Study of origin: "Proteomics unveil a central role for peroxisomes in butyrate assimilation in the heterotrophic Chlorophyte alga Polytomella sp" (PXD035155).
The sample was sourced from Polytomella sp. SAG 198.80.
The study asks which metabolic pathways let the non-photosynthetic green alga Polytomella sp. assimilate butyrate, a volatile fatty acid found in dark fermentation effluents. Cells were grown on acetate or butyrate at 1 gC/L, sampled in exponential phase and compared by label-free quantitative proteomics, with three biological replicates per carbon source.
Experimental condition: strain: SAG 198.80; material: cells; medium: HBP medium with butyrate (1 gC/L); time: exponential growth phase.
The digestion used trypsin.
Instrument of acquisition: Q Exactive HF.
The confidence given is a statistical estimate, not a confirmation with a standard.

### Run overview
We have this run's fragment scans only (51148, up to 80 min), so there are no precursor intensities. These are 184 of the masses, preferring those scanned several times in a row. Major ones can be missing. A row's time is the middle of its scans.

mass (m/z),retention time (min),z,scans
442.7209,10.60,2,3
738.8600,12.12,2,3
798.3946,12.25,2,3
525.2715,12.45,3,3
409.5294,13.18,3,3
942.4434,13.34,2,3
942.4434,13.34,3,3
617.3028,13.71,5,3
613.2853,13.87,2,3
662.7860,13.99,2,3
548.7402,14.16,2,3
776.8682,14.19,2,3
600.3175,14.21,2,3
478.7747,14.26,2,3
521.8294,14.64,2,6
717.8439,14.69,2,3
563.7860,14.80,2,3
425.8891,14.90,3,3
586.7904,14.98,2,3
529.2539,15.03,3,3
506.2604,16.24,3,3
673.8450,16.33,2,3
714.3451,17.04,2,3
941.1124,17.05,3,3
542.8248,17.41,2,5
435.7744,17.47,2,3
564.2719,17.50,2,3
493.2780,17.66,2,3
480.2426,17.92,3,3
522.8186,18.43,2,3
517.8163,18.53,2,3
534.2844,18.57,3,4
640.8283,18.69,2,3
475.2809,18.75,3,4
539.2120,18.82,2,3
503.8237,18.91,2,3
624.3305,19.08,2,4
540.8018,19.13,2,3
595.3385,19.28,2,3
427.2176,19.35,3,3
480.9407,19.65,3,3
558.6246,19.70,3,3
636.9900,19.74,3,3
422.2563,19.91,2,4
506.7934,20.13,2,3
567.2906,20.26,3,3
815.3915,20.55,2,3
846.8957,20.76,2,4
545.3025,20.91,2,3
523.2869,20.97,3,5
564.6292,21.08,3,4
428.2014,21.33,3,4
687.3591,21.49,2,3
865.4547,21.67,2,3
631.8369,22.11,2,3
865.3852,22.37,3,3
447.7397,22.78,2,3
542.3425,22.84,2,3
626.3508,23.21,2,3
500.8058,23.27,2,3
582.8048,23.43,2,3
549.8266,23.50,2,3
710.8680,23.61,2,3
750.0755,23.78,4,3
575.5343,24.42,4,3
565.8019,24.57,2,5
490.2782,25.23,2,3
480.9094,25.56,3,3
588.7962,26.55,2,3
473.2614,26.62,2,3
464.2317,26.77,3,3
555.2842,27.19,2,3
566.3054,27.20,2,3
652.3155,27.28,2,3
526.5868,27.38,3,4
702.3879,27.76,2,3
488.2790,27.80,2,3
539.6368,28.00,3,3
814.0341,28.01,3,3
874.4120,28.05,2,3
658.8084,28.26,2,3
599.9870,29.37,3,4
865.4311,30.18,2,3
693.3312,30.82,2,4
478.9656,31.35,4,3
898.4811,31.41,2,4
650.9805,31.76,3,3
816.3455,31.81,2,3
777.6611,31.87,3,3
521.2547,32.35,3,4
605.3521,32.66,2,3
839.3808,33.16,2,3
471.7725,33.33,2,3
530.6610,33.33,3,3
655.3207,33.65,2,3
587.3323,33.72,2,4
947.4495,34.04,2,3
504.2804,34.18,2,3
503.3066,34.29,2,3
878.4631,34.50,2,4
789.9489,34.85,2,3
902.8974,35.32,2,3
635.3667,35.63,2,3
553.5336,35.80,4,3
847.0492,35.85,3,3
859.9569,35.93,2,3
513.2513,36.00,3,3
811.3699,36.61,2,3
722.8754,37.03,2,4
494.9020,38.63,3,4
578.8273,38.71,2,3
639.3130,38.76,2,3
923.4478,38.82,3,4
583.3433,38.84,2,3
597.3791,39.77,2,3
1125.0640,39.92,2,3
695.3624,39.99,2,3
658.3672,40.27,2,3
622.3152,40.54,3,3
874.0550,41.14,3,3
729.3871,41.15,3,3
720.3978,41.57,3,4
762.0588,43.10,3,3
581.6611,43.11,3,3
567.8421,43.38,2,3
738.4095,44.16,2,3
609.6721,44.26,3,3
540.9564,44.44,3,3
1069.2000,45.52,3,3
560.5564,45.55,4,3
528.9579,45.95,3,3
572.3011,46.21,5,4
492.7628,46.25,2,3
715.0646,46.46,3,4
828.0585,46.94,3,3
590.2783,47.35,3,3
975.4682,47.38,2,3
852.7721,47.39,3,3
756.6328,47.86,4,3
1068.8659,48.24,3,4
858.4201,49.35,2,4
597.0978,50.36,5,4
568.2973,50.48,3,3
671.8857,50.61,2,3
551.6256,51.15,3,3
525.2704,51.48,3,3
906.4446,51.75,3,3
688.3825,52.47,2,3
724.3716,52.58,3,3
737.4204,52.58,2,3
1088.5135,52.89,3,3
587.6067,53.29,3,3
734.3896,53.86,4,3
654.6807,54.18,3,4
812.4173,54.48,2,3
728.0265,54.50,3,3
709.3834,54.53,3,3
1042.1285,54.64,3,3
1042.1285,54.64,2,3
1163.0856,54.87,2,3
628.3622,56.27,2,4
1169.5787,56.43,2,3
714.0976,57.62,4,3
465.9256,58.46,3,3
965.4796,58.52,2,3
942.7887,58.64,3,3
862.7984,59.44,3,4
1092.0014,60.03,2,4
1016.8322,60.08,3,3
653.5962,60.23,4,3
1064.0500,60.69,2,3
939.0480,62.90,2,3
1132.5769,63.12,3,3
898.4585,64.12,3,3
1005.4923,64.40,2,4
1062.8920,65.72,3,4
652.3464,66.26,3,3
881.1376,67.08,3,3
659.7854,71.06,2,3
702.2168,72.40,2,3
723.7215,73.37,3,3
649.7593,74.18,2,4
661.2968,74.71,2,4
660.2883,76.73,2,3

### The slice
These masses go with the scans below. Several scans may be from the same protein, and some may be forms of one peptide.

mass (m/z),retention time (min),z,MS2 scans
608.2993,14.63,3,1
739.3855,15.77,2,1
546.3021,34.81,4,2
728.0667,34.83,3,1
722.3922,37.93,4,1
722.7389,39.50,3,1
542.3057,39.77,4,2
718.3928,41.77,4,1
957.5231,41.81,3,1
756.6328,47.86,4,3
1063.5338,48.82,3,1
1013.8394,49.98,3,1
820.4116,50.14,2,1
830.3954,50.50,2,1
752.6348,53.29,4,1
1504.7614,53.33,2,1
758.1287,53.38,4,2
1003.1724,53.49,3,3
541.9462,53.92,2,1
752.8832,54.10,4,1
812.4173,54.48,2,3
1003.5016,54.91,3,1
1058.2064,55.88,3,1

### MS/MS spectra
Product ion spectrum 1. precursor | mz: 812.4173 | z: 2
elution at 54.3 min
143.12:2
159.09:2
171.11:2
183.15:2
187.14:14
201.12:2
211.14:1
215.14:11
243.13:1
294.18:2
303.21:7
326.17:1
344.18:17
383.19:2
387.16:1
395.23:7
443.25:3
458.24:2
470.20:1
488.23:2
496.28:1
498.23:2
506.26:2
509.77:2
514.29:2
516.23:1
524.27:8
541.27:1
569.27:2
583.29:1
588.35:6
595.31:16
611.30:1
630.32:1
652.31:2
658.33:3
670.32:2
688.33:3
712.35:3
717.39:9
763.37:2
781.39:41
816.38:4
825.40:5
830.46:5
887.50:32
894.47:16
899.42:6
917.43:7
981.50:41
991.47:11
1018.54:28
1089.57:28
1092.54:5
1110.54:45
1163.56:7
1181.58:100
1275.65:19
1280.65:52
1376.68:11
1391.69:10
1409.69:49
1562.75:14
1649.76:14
Ion assignments: internal VA-CO (143.12), immonium W (159.09), internal VA (171.11), a2 (187.14), internal SI (201.12), b2 (215.14), internal LE (243.13), y2 (294.18), b3-H2O (326.17), b3 (344.18), internal WAE (387.16), y3 (395.23), b4 (443.25), internal SIWA (458.24), b5-H2O (496.28), y4-H2O (506.26), b5 (514.29), y4 (524.27), y5 (595.31), b7-H2O (712.35), y6-H2O (763.37), y6 (781.39), y7 (894.47), y8 (981.50), y9-H2O (1092.54), y9 (1110.54), y10-H2O (1163.56), y10 (1181.58), y11 (1280.65), y12-H2O (1391.69), y12 (1409.69)
Assignment: TLEVAESIWAETFK
Match probability: 0.99

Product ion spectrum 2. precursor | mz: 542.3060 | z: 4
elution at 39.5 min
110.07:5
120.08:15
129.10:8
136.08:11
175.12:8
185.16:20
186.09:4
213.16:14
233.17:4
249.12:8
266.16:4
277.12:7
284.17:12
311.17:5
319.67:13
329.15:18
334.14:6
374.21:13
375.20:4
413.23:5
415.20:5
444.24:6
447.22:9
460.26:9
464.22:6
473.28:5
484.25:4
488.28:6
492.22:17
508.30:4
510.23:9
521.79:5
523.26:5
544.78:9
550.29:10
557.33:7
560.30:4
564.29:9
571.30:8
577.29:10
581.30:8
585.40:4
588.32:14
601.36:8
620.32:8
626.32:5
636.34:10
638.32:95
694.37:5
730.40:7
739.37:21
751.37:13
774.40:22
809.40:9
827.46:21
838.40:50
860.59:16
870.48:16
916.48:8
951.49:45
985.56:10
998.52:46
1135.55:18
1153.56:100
Ion assignments: immonium H (110.07), immonium F (120.08), y1-H2O (129.10), a2 (185.16), b2 (213.16), internal FE-CO (249.12), y2-H2O (266.16), internal FE (277.12), y2 (284.17), y6^2 (319.67), internal FEG (334.14), internal IFEG (447.22), y4 (484.25), internal PGAEH (492.22), y5-H2O (523.26), y11^2 (577.29), y6-H2O (620.32), y6 (638.32), y7 (739.37), y11-H2O (1135.55), y11 (1153.56)
Assignment: VIFEGILLKPSMVTPGAEHK
Match probability: 0.90

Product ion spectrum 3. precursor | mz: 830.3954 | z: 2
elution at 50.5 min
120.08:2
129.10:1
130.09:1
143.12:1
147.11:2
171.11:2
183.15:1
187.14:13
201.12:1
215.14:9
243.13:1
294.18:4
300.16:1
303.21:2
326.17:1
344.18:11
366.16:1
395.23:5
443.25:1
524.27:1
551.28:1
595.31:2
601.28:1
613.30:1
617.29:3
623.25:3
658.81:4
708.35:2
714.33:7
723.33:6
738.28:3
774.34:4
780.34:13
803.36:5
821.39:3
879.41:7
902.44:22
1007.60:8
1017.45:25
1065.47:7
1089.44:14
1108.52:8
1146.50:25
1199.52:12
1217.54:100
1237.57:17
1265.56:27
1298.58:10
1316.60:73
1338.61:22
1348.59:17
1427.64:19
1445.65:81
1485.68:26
Ion assignments: immonium F (120.08), y1-H2O (129.10), y1-NH3 (130.09), internal VA-CO (143.12), y1 (147.11), internal VA (171.11), a2 (187.14), b2 (215.14), internal LE (243.13), y2 (294.18), internal EVA (300.16), b3-H2O (326.17), b3 (344.18), y3 (395.23), b4 (443.25), y4 (524.27), y5 (595.31), y11^2 (658.81), y12-H2O^2 (714.33), y12^2 (723.33), b7 (780.34), precursor-H2O^2 (821.39), b8 (879.41), y8 (1017.45), b9 (1065.47), y9 (1146.50), y10-H2O (1199.52), y10 (1217.54), a11 (1237.57), b11 (1265.56), y11-H2O (1298.58), y11 (1316.60), b12-H2O (1348.59), y12-H2O (1427.64), y12 (1445.65)
Assignment: TLEVAEDVWAETFK plus a sodium ion in place of a proton (+21.982 Da), site not determined
Match probability: 0.90

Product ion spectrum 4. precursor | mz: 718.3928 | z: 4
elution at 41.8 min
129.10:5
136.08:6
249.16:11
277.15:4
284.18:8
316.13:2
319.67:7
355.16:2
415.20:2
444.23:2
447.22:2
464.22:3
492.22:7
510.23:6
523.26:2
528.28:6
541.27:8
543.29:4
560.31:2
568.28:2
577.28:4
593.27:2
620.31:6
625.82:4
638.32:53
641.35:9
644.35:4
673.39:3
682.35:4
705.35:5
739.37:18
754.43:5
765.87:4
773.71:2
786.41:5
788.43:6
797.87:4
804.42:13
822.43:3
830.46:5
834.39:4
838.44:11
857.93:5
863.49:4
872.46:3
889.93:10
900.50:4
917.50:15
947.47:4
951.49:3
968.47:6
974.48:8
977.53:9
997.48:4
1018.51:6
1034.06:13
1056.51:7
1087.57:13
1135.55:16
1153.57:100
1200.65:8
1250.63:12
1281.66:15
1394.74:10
Relative to scan 2, this peptide measures about 704.35 Da heavier. Shared peaks include that scan's y6, y6^2, y7, y11 and y11^2. Shifted by that mass: scan 2's b2 to 917.50 (b8 here).
Ion assignments: y1-H2O (129.10), immonium Y (136.08), a2 (249.16), b2 (277.15), internal PSM (316.13), y6^2 (319.67), internal PGAE (355.16), internal PSMV (415.20), internal KPSM (444.23), internal IFEG (447.22), internal PGAEH (492.22), y5-H2O (523.26), y5 (541.27), y11-H2O^2 (568.28), y11^2 (577.28), y6-H2O (620.31), b11^2 (625.82), y6 (638.32), b12^2 (682.35), b6 (705.35), y7 (739.37), y14^2 (754.43), b7-H2O (786.41), b7 (804.42), y16-H2O^2 (830.46), y8 (838.44), b8 (917.50), y18^2 (977.53), y19^2 (1034.06), y10 (1056.51), y11-H2O (1135.55), y11 (1153.57), b11 (1250.63), y12 (1281.66), y13 (1394.74)
Assignment: YLADNKVIFEGILLKPSMVTPGAEHK
Match probability: 0.99

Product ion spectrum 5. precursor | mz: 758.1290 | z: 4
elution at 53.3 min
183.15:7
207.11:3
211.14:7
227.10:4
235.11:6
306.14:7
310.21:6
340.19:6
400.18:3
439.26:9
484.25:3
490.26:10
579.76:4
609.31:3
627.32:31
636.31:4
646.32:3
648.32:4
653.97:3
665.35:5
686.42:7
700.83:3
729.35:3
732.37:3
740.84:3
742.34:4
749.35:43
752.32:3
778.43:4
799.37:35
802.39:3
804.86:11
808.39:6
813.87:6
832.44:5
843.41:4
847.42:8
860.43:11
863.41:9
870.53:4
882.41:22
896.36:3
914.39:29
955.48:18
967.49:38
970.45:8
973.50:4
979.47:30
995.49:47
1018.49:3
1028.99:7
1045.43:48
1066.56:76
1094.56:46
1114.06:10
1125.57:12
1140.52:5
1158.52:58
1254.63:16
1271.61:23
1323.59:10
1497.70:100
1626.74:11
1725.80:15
Ion assignments: no assignments
Assignment: not identified

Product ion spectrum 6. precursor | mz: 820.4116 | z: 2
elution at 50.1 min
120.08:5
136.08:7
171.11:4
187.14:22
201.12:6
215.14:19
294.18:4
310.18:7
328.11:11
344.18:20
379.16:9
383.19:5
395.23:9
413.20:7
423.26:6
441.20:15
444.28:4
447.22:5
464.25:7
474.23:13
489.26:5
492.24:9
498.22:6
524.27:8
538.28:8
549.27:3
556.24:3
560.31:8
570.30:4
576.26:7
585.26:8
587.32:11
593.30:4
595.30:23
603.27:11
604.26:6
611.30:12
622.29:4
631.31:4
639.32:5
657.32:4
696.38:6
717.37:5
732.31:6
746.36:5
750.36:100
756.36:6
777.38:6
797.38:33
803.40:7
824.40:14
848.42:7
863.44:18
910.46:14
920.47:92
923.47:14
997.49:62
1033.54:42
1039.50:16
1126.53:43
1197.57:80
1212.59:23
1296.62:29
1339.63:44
Compared with scan 1, the neutral mass is about 15.99 Da heavier. The peaks in common include scan 1's b2, b3, y2, y3, y4 and y5. Moved by the same mass: that scan's y6 to 797.38, y7 to 910.46, y8 to 997.49, y9 to 1126.53, y10 to 1197.57.
Ion assignments: immonium F (120.08), a2 (187.14), b2 (215.14), y2 (294.18), b3 (344.18), y3 (395.23), y7-NH3^2 (447.22), internal SIW[+15.9949]A (474.23), y4 (524.27), y5 (595.30), y6 (797.38), y7 (910.46), y8 (997.49), y9 (1126.53), y10 (1197.57), y11 (1296.62)
Assignment: TLEVAESIW[+15.9949]AETFK
Match probability: 0.75

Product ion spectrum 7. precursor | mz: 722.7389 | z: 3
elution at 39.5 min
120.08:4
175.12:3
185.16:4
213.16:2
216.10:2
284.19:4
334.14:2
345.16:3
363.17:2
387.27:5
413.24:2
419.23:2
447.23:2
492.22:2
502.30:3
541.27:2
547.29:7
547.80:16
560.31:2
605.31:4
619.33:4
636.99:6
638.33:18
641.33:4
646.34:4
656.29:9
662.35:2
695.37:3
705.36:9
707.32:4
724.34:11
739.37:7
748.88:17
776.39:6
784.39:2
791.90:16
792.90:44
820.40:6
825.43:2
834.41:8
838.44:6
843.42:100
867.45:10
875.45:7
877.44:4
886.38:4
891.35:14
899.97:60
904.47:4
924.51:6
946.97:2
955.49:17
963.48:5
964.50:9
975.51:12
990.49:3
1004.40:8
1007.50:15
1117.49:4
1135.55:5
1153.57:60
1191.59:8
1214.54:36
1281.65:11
Same neutral mass as scan 2, in a different charge state and at about the same time. The peaks in common include that scan's b2, y6, y7 and y11.
Ion assignments: immonium F (120.08), a2 (185.16), b2 (213.16), y5 (541.27), y6 (638.33), y12^2 (641.33), y7 (739.37), y8 (838.44), y11-H2O (1135.55), y11 (1153.57), y12 (1281.65)
Assignment: VIFEGILLKPSMVTPGAEHK
Match probability: 0.90

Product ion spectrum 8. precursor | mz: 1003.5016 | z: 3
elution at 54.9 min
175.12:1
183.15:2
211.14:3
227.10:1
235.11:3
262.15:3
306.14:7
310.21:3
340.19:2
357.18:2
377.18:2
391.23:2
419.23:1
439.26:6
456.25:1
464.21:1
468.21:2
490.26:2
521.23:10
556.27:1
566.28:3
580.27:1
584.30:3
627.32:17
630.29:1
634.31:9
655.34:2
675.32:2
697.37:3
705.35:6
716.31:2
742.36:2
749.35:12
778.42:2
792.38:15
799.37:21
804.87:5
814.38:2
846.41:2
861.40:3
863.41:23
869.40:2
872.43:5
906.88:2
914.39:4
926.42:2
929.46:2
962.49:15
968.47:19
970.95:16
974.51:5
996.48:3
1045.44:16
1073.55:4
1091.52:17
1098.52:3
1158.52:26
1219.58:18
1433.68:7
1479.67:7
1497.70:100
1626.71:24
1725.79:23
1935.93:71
Ion assignments: y1 (175.12), internal PI-CO (183.15), internal PI (211.14), internal EP (227.10), b2 (235.11), b3 (306.14), internal LVP (310.21), internal PEI (340.19), internal N[+0.9840]AGL (357.18), a4 (391.23), b4 (419.23), internal PIVE (439.26), b5 (490.26), y5 (627.32), b7-NH3 (716.31), y6 (742.36), y13^2 (749.35), y7 (799.37), y14-H2O^2 (804.87), b9 (861.40), y15^2 (863.41), y8 (914.39), y17^2 (968.47), b10 (974.51), y9 (1045.44), b11 (1073.55), y10 (1158.52), y13-H2O (1479.67), y13 (1497.70), y14 (1626.71), y15 (1725.79), y17 (1935.93)
Assignment: YAAIAQN[+0.9840]AGLVPIVEPEILMDGDHSIDR
Match probability: 0.85
Other candidates: YAAIAQ[+0.9840]NAGLVPIVEPEILMDGDHSIDR (0.10)

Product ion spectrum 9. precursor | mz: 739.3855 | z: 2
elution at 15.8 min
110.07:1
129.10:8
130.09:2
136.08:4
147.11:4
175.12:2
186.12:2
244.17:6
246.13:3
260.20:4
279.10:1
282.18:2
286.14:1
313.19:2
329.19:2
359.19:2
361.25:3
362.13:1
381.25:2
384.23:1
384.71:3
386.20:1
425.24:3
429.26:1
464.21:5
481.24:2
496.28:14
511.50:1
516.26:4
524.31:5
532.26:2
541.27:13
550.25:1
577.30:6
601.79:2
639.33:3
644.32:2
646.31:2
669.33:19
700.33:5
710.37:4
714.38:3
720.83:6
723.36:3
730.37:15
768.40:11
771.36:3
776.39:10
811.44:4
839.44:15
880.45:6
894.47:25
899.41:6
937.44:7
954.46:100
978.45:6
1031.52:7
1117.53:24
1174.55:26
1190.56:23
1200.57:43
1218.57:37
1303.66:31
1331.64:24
Ion assignments: y1-H2O (129.10), y1-NH3 (130.09), immonium Y (136.08), y1 (147.11), y2 (260.20), internal DY (279.10), internal VAD (286.14), b3 (329.19), y3 (361.25), b7^2 (384.71), y4 (524.31), b5 (541.27), y5 (639.33), b6 (669.33), y6 (710.37), b7 (768.40), a8 (811.44), b8 (839.44), b9-NH3 (937.44), b9 (954.46), b10 (1117.53), b11-H2O (1200.57), b11 (1218.57)
Assignment: RATPDQVADYTLK
Match probability: 0.99

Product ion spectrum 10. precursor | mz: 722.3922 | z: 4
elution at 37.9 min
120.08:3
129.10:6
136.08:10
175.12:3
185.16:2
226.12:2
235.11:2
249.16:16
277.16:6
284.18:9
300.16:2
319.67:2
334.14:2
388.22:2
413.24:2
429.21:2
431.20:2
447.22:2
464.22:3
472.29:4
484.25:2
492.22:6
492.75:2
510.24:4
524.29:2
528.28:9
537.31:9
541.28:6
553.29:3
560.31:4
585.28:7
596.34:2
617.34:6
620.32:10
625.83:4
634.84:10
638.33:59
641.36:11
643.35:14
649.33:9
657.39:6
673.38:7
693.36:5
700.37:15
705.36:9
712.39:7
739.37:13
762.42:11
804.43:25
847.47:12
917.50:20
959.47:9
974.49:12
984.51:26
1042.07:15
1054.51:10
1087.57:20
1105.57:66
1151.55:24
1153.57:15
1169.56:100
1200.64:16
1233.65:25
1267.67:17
Against scan 4, this peptide measures about 16.00 Da heavier. The peaks in common include that scan's b6, b7, b8, b11^2, y5, y6, y6^2 and y7. Moved by the same mass, divided by the ion's charge: that scan's y11 to 1169.56, y11^2 to 585.28, y14^2 to 762.42, y19^2 to 1042.07.
Ion assignments: immonium F (120.08), y1-H2O (129.10), immonium Y (136.08), internal PGA (226.12), a2 (249.16), b2 (277.16), internal LAD (300.16), y6^2 (319.67), internal FEG (334.14), internal EGIL (413.24), internal ADNK (429.21), internal PSM[+15.9949]V (431.20), internal IFEG (447.22), y4 (484.25), internal PGAEH (492.22), y5 (541.28), y11-CH4SO^2 (553.29), y11^2 (585.28), y12-CH4SO^2 (617.34), y6-H2O (620.32), b11^2 (625.83), y6 (638.33), y12^2 (649.33), b6 (705.36), y7 (739.37), y14^2 (762.42), b7 (804.43), y16^2 (847.47), b8 (917.50), y19^2 (1042.07), y10-H2O (1054.51), y11-CH4SO (1105.57), y11-H2O (1151.55), y11 (1169.56)
Assignment: YLADNKVIFEGILLKPSM[+15.9949]VTPGAEHK
Match probability: 0.99

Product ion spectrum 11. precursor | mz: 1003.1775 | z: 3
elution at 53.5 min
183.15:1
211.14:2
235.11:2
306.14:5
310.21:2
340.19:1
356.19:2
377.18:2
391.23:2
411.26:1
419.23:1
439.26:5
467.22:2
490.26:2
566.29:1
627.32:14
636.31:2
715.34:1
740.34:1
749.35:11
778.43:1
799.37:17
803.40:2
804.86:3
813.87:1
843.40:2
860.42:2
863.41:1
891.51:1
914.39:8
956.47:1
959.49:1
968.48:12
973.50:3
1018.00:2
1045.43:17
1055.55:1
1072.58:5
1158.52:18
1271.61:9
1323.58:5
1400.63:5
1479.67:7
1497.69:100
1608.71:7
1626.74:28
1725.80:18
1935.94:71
Compared with scan 8, the neutral mass is about 0.97 Da lighter. Shared peaks include that scan's y10, y13, y13^2, y14, y15, y15^2, y17 and y17^2. Moved by the same mass: that scan's b9 to 860.42, b11 to 1072.58.
Ion assignments: internal PI-CO (183.15), internal PI (211.14), b2 (235.11), b3 (306.14), internal LVP (310.21), internal PEI (340.19), internal NAGL (356.19), a4 (391.23), b4 (419.23), internal PIVE (439.26), b5 (490.26), y5 (627.32), y11^2 (636.31), b7-NH3 (715.34), y13-H2O^2 (740.34), y13^2 (749.35), y7 (799.37), b8 (803.40), y14-H2O^2 (804.86), y14^2 (813.87), b9-NH3 (843.40), b9 (860.42), y15^2 (863.41), y8 (914.39), b10-NH3 (956.47), y17^2 (968.48), b10 (973.50), y18^2 (1018.00), y9 (1045.43), b11-NH3 (1055.55), b11 (1072.58), y10 (1158.52), y11 (1271.61), y12 (1400.63), y13-H2O (1479.67), y13 (1497.69), y14-H2O (1608.71), y14 (1626.74), y15 (1725.80), y17 (1935.94)
Assignment: YAAIAQNAGLVPIVEPEILMDGDHSIDR
Match probability: 0.99

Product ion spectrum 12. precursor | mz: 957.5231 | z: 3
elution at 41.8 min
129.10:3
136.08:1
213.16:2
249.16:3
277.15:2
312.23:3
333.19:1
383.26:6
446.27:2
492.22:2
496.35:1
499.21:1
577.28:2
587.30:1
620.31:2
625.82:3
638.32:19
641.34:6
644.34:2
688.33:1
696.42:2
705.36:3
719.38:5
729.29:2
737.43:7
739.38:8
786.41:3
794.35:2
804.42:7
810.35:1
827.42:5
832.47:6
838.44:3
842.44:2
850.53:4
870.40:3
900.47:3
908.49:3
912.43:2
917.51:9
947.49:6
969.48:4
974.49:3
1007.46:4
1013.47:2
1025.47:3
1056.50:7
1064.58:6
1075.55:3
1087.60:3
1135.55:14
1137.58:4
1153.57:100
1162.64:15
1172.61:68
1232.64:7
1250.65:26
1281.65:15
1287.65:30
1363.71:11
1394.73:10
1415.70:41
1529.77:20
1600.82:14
The same neutral mass as scan 4, in a different charge state and at about the same time. Shared peaks include scan 4's y6, y7, y8, y10, y11, y11^2, y12 and y13.
Ion assignments: y1-H2O (129.10), immonium Y (136.08), internal VI (213.16), a2 (249.16), b2 (277.15), internal PGAEH (492.22), y11^2 (577.28), y6-H2O (620.31), b11^2 (625.82), y6 (638.32), y12^2 (641.34), b6-NH3 (688.33), b6 (705.36), y7 (739.38), b7-H2O (786.41), b7 (804.42), y8 (838.44), b8-NH3 (900.47), b8 (917.51), y9 (969.48), y10 (1056.50), b9 (1064.58), y11-H2O (1135.55), y11 (1153.57), b11-H2O (1232.64), b11 (1250.65), y12 (1281.65), b12 (1363.71), y13 (1394.73)
Assignment: YLADNKVIFEGILLKPSMVTPGAEHK
Match probability: 0.99

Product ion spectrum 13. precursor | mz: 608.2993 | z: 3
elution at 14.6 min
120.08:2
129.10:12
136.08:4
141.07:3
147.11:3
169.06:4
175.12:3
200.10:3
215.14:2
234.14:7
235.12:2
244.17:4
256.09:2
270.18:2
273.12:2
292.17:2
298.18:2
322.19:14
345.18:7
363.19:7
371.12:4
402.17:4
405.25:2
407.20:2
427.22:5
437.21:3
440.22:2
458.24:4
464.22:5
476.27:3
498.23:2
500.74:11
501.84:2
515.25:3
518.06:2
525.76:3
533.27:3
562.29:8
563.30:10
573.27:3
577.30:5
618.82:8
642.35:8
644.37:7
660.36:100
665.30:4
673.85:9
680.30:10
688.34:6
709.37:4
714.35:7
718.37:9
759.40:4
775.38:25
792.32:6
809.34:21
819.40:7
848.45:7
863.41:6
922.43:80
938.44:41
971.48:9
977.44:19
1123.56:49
Ion assignments: y1-H2O (129.10), immonium Y (136.08), y1 (147.11), b2-NH3 (169.06), internal AQ (200.10), y2 (234.14), b3-NH3 (256.09), b3 (273.12), internal KY (292.17), internal PSI (298.18), y3-H2O (345.18), y3 (363.19), b4-NH3 (371.12), internal PSIE (427.22), internal GKYD (464.22), y4 (476.27), y10^2 (562.29), y5 (563.30), y11^2 (618.82), y6-H2O (642.35), y6 (660.36), y12-H2O^2 (673.85), y13-H2O^2 (709.37), y13^2 (718.37), y7 (775.38), y15^2 (819.40), y8 (938.44), y10 (1123.56)
Assignment: ANSDAQLGKYDPSIESK
Match probability: 0.99

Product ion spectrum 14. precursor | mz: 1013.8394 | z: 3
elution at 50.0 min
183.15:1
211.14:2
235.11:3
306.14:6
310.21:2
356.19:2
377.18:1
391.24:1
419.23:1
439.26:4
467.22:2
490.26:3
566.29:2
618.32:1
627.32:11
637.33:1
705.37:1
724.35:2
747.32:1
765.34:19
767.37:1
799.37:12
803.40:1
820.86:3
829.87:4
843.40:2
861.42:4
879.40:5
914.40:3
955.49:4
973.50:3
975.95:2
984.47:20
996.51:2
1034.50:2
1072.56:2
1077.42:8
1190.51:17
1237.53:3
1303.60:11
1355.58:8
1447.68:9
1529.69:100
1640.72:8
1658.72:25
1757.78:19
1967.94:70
Against scan 11, this peptide measures about 31.99 Da heavier. Recurring here: that scan's b4, b5, b8, b10, b11, y5, y7 and y8. Shifted by that mass, divided by the ion's charge: scan 11's y9 to 1077.42, y10 to 1190.51, y11 to 1303.60, y13 to 1529.69, y13^2 to 765.34.
Ion assignments: internal PI-CO (183.15), internal PI (211.14), b2 (235.11), b3 (306.14), internal LVP (310.21), internal NAGL (356.19), a4 (391.24), b4 (419.23), internal PIVE (439.26), b5 (490.26), b6 (618.32), y5 (627.32), y6-H2O (724.35), y13^2 (765.34), y7 (799.37), b8 (803.40), y14-H2O^2 (820.86), y14^2 (829.87), b9-NH3 (843.40), y15^2 (879.40), y8 (914.40), b10-H2O (955.49), b10 (973.50), y17-NH3^2 (975.95), y17^2 (984.47), b11 (1072.56), y9 (1077.42), y10 (1190.51), y11 (1303.60), y13 (1529.69), y14-H2O (1640.72), y14 (1658.72), y15 (1757.78), y17 (1967.94)
Assignment: YAAIAQNAGLVPIVEPEILM[+31.9898]DGDHSIDR
Match probability: 0.90

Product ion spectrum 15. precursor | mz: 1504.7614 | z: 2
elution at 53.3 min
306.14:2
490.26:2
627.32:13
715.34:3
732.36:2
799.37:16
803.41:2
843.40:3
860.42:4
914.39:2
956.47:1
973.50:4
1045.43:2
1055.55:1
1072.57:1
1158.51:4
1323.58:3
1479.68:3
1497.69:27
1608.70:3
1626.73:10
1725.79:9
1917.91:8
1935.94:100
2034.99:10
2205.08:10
Ion assignments: b3 (306.14), b5 (490.26), y5 (627.32), b7-NH3 (715.34), b7 (732.36), y7 (799.37), b8 (803.41), b9-NH3 (843.40), b9 (860.42), y8 (914.39), b10-NH3 (956.47), b10 (973.50), y9 (1045.43), b11-NH3 (1055.55), b11 (1072.57), y10 (1158.51), y13-H2O (1479.68), y13 (1497.69), y14 (1626.73), y15 (1725.79), y17-H2O (1917.91), y17 (1935.94), y18 (2034.99)
Assignment: YAAIAQNAGLVPIVEPEILMDGDHSIDR at M+1
Match probability: 0.99

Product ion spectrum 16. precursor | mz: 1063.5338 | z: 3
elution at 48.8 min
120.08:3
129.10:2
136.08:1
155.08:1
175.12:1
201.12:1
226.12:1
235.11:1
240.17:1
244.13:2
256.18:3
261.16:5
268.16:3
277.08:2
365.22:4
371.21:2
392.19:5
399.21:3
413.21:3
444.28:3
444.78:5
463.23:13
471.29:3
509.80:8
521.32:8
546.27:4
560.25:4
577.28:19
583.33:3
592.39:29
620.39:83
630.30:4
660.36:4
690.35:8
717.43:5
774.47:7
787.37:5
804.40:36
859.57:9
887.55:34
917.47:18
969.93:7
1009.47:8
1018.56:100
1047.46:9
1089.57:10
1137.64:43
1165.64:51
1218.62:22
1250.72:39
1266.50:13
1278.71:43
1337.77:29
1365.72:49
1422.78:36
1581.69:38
Ion assignments: b2-NH3^2 (120.08), y1-H2O (129.10), internal PG (155.08), internal LS (201.12), y2-NH3 (244.13), b2 (256.18), y2 (261.16), internal PAV (268.16), internal EM[+15.9949] (277.08), internal VPPA (365.22), y3 (392.19), internal PGIM (399.21), internal NLNA (413.21), b9^2 (444.28), y4 (463.23), b10^2 (509.80), b5 (521.32), internal PGIMF (546.27), y5-NH3 (560.25), y5 (577.28), b11^2 (583.33), a6 (592.39), b6 (620.39), y6 (690.35), b7 (717.43), b8 (774.47), y7-NH3 (787.37), y7 (804.40), b9 (887.55), y8 (917.47), y10 (1089.57), b11 (1165.64), y11 (1218.62), b12 (1278.71), b14 (1422.78)
Assignment: RVPPAVPGIMFLSGGQSEM[+15.9949]EATLNLNAMNK
Match probability: 0.99

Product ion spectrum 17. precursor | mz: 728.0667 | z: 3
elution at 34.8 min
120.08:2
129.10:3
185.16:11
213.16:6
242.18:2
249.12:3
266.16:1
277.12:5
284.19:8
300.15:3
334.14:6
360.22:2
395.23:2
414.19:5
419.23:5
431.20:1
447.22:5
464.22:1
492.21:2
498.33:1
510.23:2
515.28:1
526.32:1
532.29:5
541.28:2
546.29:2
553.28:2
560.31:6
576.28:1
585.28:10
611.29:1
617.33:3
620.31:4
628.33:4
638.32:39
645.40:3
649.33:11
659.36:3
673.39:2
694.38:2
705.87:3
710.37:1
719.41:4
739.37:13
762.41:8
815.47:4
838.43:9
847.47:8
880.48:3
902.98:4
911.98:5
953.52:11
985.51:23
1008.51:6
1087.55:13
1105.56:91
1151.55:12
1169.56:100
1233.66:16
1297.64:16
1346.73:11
Against scan 2, the neutral mass is about 15.98 Da heavier. Shared peaks include scan 2's b2, y6 and y7. Moved by the same mass, divided by the ion's charge: scan 2's y11 to 1169.56, y11^2 to 585.28.
Ion assignments: immonium F (120.08), y1-H2O (129.10), a2 (185.16), b2 (213.16), internal LK (242.18), internal FE-CO (249.12), y2-H2O (266.16), internal FE (277.12), internal EGI (300.15), internal FEG (334.14), b3 (360.22), internal PSM[+15.9949]V (431.20), internal IFEG (447.22), internal PGAEH (492.21), y5 (541.28), b5 (546.29), y11-CH4SO^2 (553.28), y11-H2O^2 (576.28), y11^2 (585.28), y12-CH4SO^2 (617.33), y6-H2O (620.31), y6 (638.32), y12^2 (649.33), y13^2 (705.87), y7 (739.37), y14^2 (762.41), y16-CH4SO^2 (815.47), y8 (838.43), y16^2 (847.47), y17-H2O^2 (902.98), y17^2 (911.98), y18-CH4SO^2 (953.52), y18^2 (985.51), y10-CH4SO (1008.51), y11-CH4SO (1105.56), y11-H2O (1151.55), y11 (1169.56), y12-CH4SO (1233.66), y12 (1297.64), y13-CH4SO (1346.73)
Assignment: VIFEGILLKPSM[+15.9949]VTPGAEHK
Match probability: 0.99

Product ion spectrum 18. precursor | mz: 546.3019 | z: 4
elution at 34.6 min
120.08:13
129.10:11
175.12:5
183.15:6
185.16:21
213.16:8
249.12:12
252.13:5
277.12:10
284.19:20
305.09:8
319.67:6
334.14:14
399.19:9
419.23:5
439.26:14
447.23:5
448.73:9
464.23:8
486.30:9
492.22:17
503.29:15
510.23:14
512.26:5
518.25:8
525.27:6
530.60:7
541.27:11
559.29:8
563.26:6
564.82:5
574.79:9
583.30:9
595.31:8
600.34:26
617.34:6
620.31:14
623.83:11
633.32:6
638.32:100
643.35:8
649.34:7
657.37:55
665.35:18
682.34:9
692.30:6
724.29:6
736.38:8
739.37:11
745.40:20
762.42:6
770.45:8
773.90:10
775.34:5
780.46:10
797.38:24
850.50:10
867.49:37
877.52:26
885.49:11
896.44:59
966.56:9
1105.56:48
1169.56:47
Same neutral mass as scan 17, in a different charge state and at about the same time. Shared peaks include that scan's b2, y5, y6, y7, y11, y12^2 and y14^2.
Ion assignments: immonium F (120.08), y1-H2O (129.10), a2 (185.16), b2 (213.16), y6^2 (319.67), internal FEG (334.14), internal PGAEH (492.22), y5 (541.27), y12-CH4SO^2 (617.34), y6-H2O (620.31), y6 (638.32), y12^2 (649.34), y7 (739.37), y14^2 (762.42), b17^2 (885.49), y11-CH4SO (1105.56), y11 (1169.56)
Assignment: VIFEGILLKPSM[+15.9949]VTPGAEHK
Match probability: 0.90

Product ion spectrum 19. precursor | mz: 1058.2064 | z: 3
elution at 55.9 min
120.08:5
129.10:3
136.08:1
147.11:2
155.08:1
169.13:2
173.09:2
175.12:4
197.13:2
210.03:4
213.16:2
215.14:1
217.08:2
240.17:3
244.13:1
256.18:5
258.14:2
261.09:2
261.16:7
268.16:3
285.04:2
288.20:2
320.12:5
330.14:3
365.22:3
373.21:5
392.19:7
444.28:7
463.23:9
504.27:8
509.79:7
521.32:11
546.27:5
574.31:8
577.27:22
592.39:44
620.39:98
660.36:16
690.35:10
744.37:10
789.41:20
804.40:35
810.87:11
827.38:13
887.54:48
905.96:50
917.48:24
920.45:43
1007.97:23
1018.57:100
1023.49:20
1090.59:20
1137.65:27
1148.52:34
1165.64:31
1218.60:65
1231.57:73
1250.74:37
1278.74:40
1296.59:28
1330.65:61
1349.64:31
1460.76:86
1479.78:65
Compared with scan 16, the neutral mass is about 15.98 Da lighter. Recurring here: that scan's y2, y3, y4, y5, y6, y7, y8 and y11.
Ion assignments: b2-NH3^2 (120.08), y1-H2O (129.10), y1 (147.11), internal PG (155.08), internal VP-CO (169.13), internal AT (173.09), internal VP (197.13), internal TL (215.14), internal SE (217.08), y2-NH3 (244.13), b2 (256.18), internal LSG (258.14), internal EM (261.09), y2 (261.16), internal PAV (268.16), internal SGGQ (330.14), internal VPPA (365.22), y3 (392.19), b9^2 (444.28), y4 (463.23), b10^2 (509.79), b5 (521.32), internal PGIMF (546.27), y5 (577.27), a6 (592.39), b6 (620.39), y6 (690.35), y7 (804.40), b9 (887.54), y8 (917.48), b10 (1018.57), a11 (1137.65), b11 (1165.64), y11 (1218.60), a12 (1250.74), b12 (1278.74), y12 (1349.64)
Assignment: RVPPAVPGIMFLSGGQSEMEATLNLNAMNK
Match probability: 0.99

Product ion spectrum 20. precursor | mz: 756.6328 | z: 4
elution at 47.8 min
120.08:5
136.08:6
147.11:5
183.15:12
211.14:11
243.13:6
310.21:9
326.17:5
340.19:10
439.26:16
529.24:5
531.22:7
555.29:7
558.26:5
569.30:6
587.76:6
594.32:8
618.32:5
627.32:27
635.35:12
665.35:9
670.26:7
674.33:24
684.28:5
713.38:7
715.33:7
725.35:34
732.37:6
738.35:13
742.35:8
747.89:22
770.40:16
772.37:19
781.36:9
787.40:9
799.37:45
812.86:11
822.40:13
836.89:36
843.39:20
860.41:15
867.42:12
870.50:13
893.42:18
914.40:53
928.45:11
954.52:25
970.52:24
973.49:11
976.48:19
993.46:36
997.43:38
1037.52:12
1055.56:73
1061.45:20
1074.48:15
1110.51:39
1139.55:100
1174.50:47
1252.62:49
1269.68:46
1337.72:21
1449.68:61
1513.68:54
Against scan 11, the neutral mass is about 15.99 Da heavier. The peaks in common include scan 11's b9, b10, y5, y7 and y8. Moved by the same mass, divided by the ion's charge: that scan's y9 to 1061.45, y10 to 1174.50, y13 to 1513.68, y17^2 to 976.48.
Ion assignments: immonium Y (136.08), internal LVP (310.21), internal VEP (326.17), internal PEI (340.19), internal PIVE (439.26), y9^2 (531.22), y10^2 (587.76), b6 (618.32), y5 (627.32), internal PIVEPE (665.35), b7-NH3 (715.33), b7 (732.37), y6 (742.35), y7-H2O (781.36), y7 (799.37), y14-H2O^2 (812.86), b9-NH3 (843.39), b9 (860.41), y8 (914.40), b10 (973.49), y17^2 (976.48), y9-CH4SO (997.43), b11-NH3 (1055.56), y9 (1061.45), y10-CH4SO (1110.51), y10 (1174.50), y13 (1513.68)
Assignment: YAAIAQNAGLVPIVEPEILM[+15.9949]DGDHSIDR
Match probability: 0.90

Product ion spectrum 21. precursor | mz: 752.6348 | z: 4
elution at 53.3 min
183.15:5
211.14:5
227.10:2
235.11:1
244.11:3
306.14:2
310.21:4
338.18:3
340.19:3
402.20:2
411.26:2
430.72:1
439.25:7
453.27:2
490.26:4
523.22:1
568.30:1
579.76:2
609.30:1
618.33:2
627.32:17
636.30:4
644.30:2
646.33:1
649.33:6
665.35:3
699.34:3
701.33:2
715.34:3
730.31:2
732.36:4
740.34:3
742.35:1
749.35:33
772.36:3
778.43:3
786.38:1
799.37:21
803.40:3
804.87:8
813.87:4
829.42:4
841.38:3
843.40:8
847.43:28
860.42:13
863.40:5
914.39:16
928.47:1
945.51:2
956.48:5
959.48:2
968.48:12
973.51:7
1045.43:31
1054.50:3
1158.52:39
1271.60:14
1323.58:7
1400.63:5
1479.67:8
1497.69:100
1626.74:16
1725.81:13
Same neutral mass as scan 11, in a different charge state and at about the same time. Recurring here: scan 11's y12, y13, y13^2, y14, y14^2, y15, y15^2 and y17^2.
Ion assignments: internal PI-CO (183.15), internal PI (211.14), internal EP (227.10), b2 (235.11), b3 (306.14), internal LVP (310.21), internal HSI (338.18), internal PEI (340.19), internal PIVE (439.25), internal PEIL (453.27), b5 (490.26), y9^2 (523.22), y10^2 (579.76), y5-H2O (609.30), b6 (618.33), y5 (627.32), y11^2 (636.30), internal PIVEPE (665.35), internal PEILMD (699.34), b7-NH3 (715.34), b7 (732.36), y13-H2O^2 (740.34), y6 (742.35), y13^2 (749.35), b8-NH3 (786.38), y7 (799.37), b8 (803.40), y14-H2O^2 (804.87), y14^2 (813.87), b9-NH3 (843.40), b9 (860.42), y15^2 (863.40), y8 (914.39), a10 (945.51), b10-NH3 (956.48), y17-H2O^2 (959.48), y17^2 (968.48), b10 (973.51), y9 (1045.43), y10 (1158.52), y11 (1271.60), y12 (1400.63), y13-H2O (1479.67), y13 (1497.69), y14 (1626.74), y15 (1725.81)
Assignment: YAAIAQNAGLVPIVEPEILMDGDHSIDR
Match probability: 0.99

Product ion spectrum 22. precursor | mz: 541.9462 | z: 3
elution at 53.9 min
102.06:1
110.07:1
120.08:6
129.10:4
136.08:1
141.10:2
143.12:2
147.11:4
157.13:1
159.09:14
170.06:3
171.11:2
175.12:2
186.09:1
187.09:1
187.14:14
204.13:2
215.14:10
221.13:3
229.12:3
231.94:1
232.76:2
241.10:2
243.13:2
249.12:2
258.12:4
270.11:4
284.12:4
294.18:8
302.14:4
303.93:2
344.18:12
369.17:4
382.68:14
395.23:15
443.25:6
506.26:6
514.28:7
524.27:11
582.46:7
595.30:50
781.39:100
The same neutral mass as scan 1, in a different charge state and at about the same time. Recurring here: that scan's b2, b3, b4, y2, y3, y4, y5 and y6.
Ion assignments: immonium E (102.06), immonium F (120.08), y1-H2O (129.10), internal VA-CO (143.12), y1 (147.11), immonium W (159.09), internal VA (171.11), a2 (187.14), b2 (215.14), internal TF-CO (221.13), internal EV (229.12), internal LE (243.13), internal TF (249.12), internal WA (258.12), internal AET-H2O (284.12), y2 (294.18), internal AET (302.14), b3 (344.18), y6-NH3^2 (382.68), y3 (395.23), b4 (443.25), y4-H2O (506.26), y4 (524.27), y5 (595.30), y6 (781.39)
Assignment: TLEVAESIWAETFK
Match probability: 0.99

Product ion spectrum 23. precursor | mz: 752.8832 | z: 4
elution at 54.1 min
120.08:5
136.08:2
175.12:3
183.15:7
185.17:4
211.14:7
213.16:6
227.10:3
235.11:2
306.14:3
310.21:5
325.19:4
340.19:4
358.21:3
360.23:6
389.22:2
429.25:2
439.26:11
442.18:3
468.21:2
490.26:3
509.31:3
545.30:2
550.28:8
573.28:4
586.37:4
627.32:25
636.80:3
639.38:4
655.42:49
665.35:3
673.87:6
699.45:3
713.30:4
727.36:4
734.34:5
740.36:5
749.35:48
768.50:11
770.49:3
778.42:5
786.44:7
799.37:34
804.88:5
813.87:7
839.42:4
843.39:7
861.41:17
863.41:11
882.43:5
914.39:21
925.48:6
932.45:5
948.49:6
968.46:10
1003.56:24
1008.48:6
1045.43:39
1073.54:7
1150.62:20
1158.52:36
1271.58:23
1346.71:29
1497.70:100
Same neutral mass as scan 8, at another charge. Recurring here: scan 8's y7, y8, y9, y10, y13, y13^2, y15^2 and y17^2.
Ion assignments: immonium Y (136.08), y1 (175.12), internal PI-CO (183.15), internal LV-CO (185.17), internal PI (211.14), internal LV (213.16), internal EP (227.10), b2 (235.11), b3 (306.14), internal LVP (310.21), internal PEI (340.19), internal PIVE (439.26), b5 (490.26), y5 (627.32), internal PIVEPE (665.35), y13-H2O^2 (740.36), y13^2 (749.35), y7 (799.37), y14-H2O^2 (804.88), y14^2 (813.87), b9-H2O (843.39), b9 (861.41), y15^2 (863.41), y8 (914.39), y26^3 (925.48), y17^2 (968.46), y9 (1045.43), b11 (1073.54), y10 (1158.52), y11 (1271.58), y13 (1497.70)
Assignment: YAAIAQN[+0.9840]AGLVPIVEPEILMDGDHSIDR
Match probability: 0.80
Other candidates: YAAIAQ[+0.9840]NAGLVPIVEPEILMDGDHSIDR (0.10)

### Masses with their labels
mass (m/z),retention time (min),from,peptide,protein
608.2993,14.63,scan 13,ANSDAQLGKYDPSIESK,a variant or close relative of Fructose-bisphosphate aldolase (A0A7S0USX9)
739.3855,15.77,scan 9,RATPDQVADYTLK,a variant or close relative of Fructose-bisphosphate aldolase (A0A7S0USX9)
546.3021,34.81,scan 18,VIFEGILLKPSM[+15.9949]VTPGAEHK,a variant or close relative of Fructose-bisphosphate aldolase (A0A7S0USX9)
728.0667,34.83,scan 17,VIFEGILLKPSM[+15.9949]VTPGAEHK,a variant or close relative of Fructose-bisphosphate aldolase (A0A7S0USX9)
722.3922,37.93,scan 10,YLADNKVIFEGILLKPSM[+15.9949]VTPGAEHK,a variant or close relative of Fructose-bisphosphate aldolase (A0A7S0USX9)
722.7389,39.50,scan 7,VIFEGILLKPSMVTPGAEHK,a variant or close relative of Fructose-bisphosphate aldolase (A0A7S0USX9)
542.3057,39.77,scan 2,VIFEGILLKPSMVTPGAEHK,a variant or close relative of Fructose-bisphosphate aldolase (A0A7S0USX9)
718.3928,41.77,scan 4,YLADNKVIFEGILLKPSMVTPGAEHK,a variant or close relative of Fructose-bisphosphate aldolase (A0A7S0USX9)
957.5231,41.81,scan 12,YLADNKVIFEGILLKPSMVTPGAEHK,a variant or close relative of Fructose-bisphosphate aldolase (A0A7S0USX9)
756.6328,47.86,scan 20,YAAIAQNAGLVPIVEPEILM[+15.9949]DGDHSIDR,Fructose-bisphosphate aldolase (A0A7S0USX9)
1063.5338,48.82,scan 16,RVPPAVPGIMFLSGGQSEM[+15.9949]EATLNLNAMNK,a variant or close relative of Fructose-bisphosphate aldolase (A0A7S0USX9)
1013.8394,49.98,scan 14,YAAIAQNAGLVPIVEPEILM[+31.9898]DGDHSIDR,Fructose-bisphosphate aldolase (A0A7S0USX9)
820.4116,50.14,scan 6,TLEVAESIW[+15.9949]AETFK (uncertain),"a variant or close relative of Fructose-bisphosphate aldolase (A0A7S0USX9), if the peptide is right"
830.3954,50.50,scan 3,TLEVAEDVWAETFK with a sodium ion in place of a proton (+21.982 Da); the site is not settled,Fructose-bisphosphate aldolase (A0A7S0USX9)
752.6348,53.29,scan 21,YAAIAQNAGLVPIVEPEILMDGDHSIDR,Fructose-bisphosphate aldolase (A0A7S0USX9)
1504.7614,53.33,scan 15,YAAIAQNAGLVPIVEPEILMDGDHSIDR at M+1,Fructose-bisphosphate aldolase (A0A7S0USX9)
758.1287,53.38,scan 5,unassigned,-
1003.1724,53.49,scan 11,YAAIAQNAGLVPIVEPEILMDGDHSIDR,Fructose-bisphosphate aldolase (A0A7S0USX9)
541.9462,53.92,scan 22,TLEVAESIWAETFK,a variant or close relative of Fructose-bisphosphate aldolase (A0A7S0USX9)
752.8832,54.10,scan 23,YAAIAQN[+0.9840]AGLVPIVEPEILMDGDHSIDR (site uncertain),Fructose-bisphosphate aldolase (A0A7S0USX9)
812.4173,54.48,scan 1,TLEVAESIWAETFK,a variant or close relative of Fructose-bisphosphate aldolase (A0A7S0USX9)
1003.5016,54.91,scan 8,YAAIAQN[+0.9840]AGLVPIVEPEILMDGDHSIDR (site uncertain),Fructose-bisphosphate aldolase (A0A7S0USX9)
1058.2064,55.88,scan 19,RVPPAVPGIMFLSGGQSEMEATLNLNAMNK,a variant or close relative of Fructose-bisphosphate aldolase (A0A7S0USX9)

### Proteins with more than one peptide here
- Scans 1, 2, 3, 4, 7, 8, 9, 10, 11, 12, 13, 14, 15, 16, 17, 18, 19, 20, 21, 22 and 23: 8 peptides of Fructose-bisphosphate aldolase (PPAR00522_LOCUS4779, A0A7S0USX9, Polytomella parva) or of its close relatives. Scan 6 may belong here too.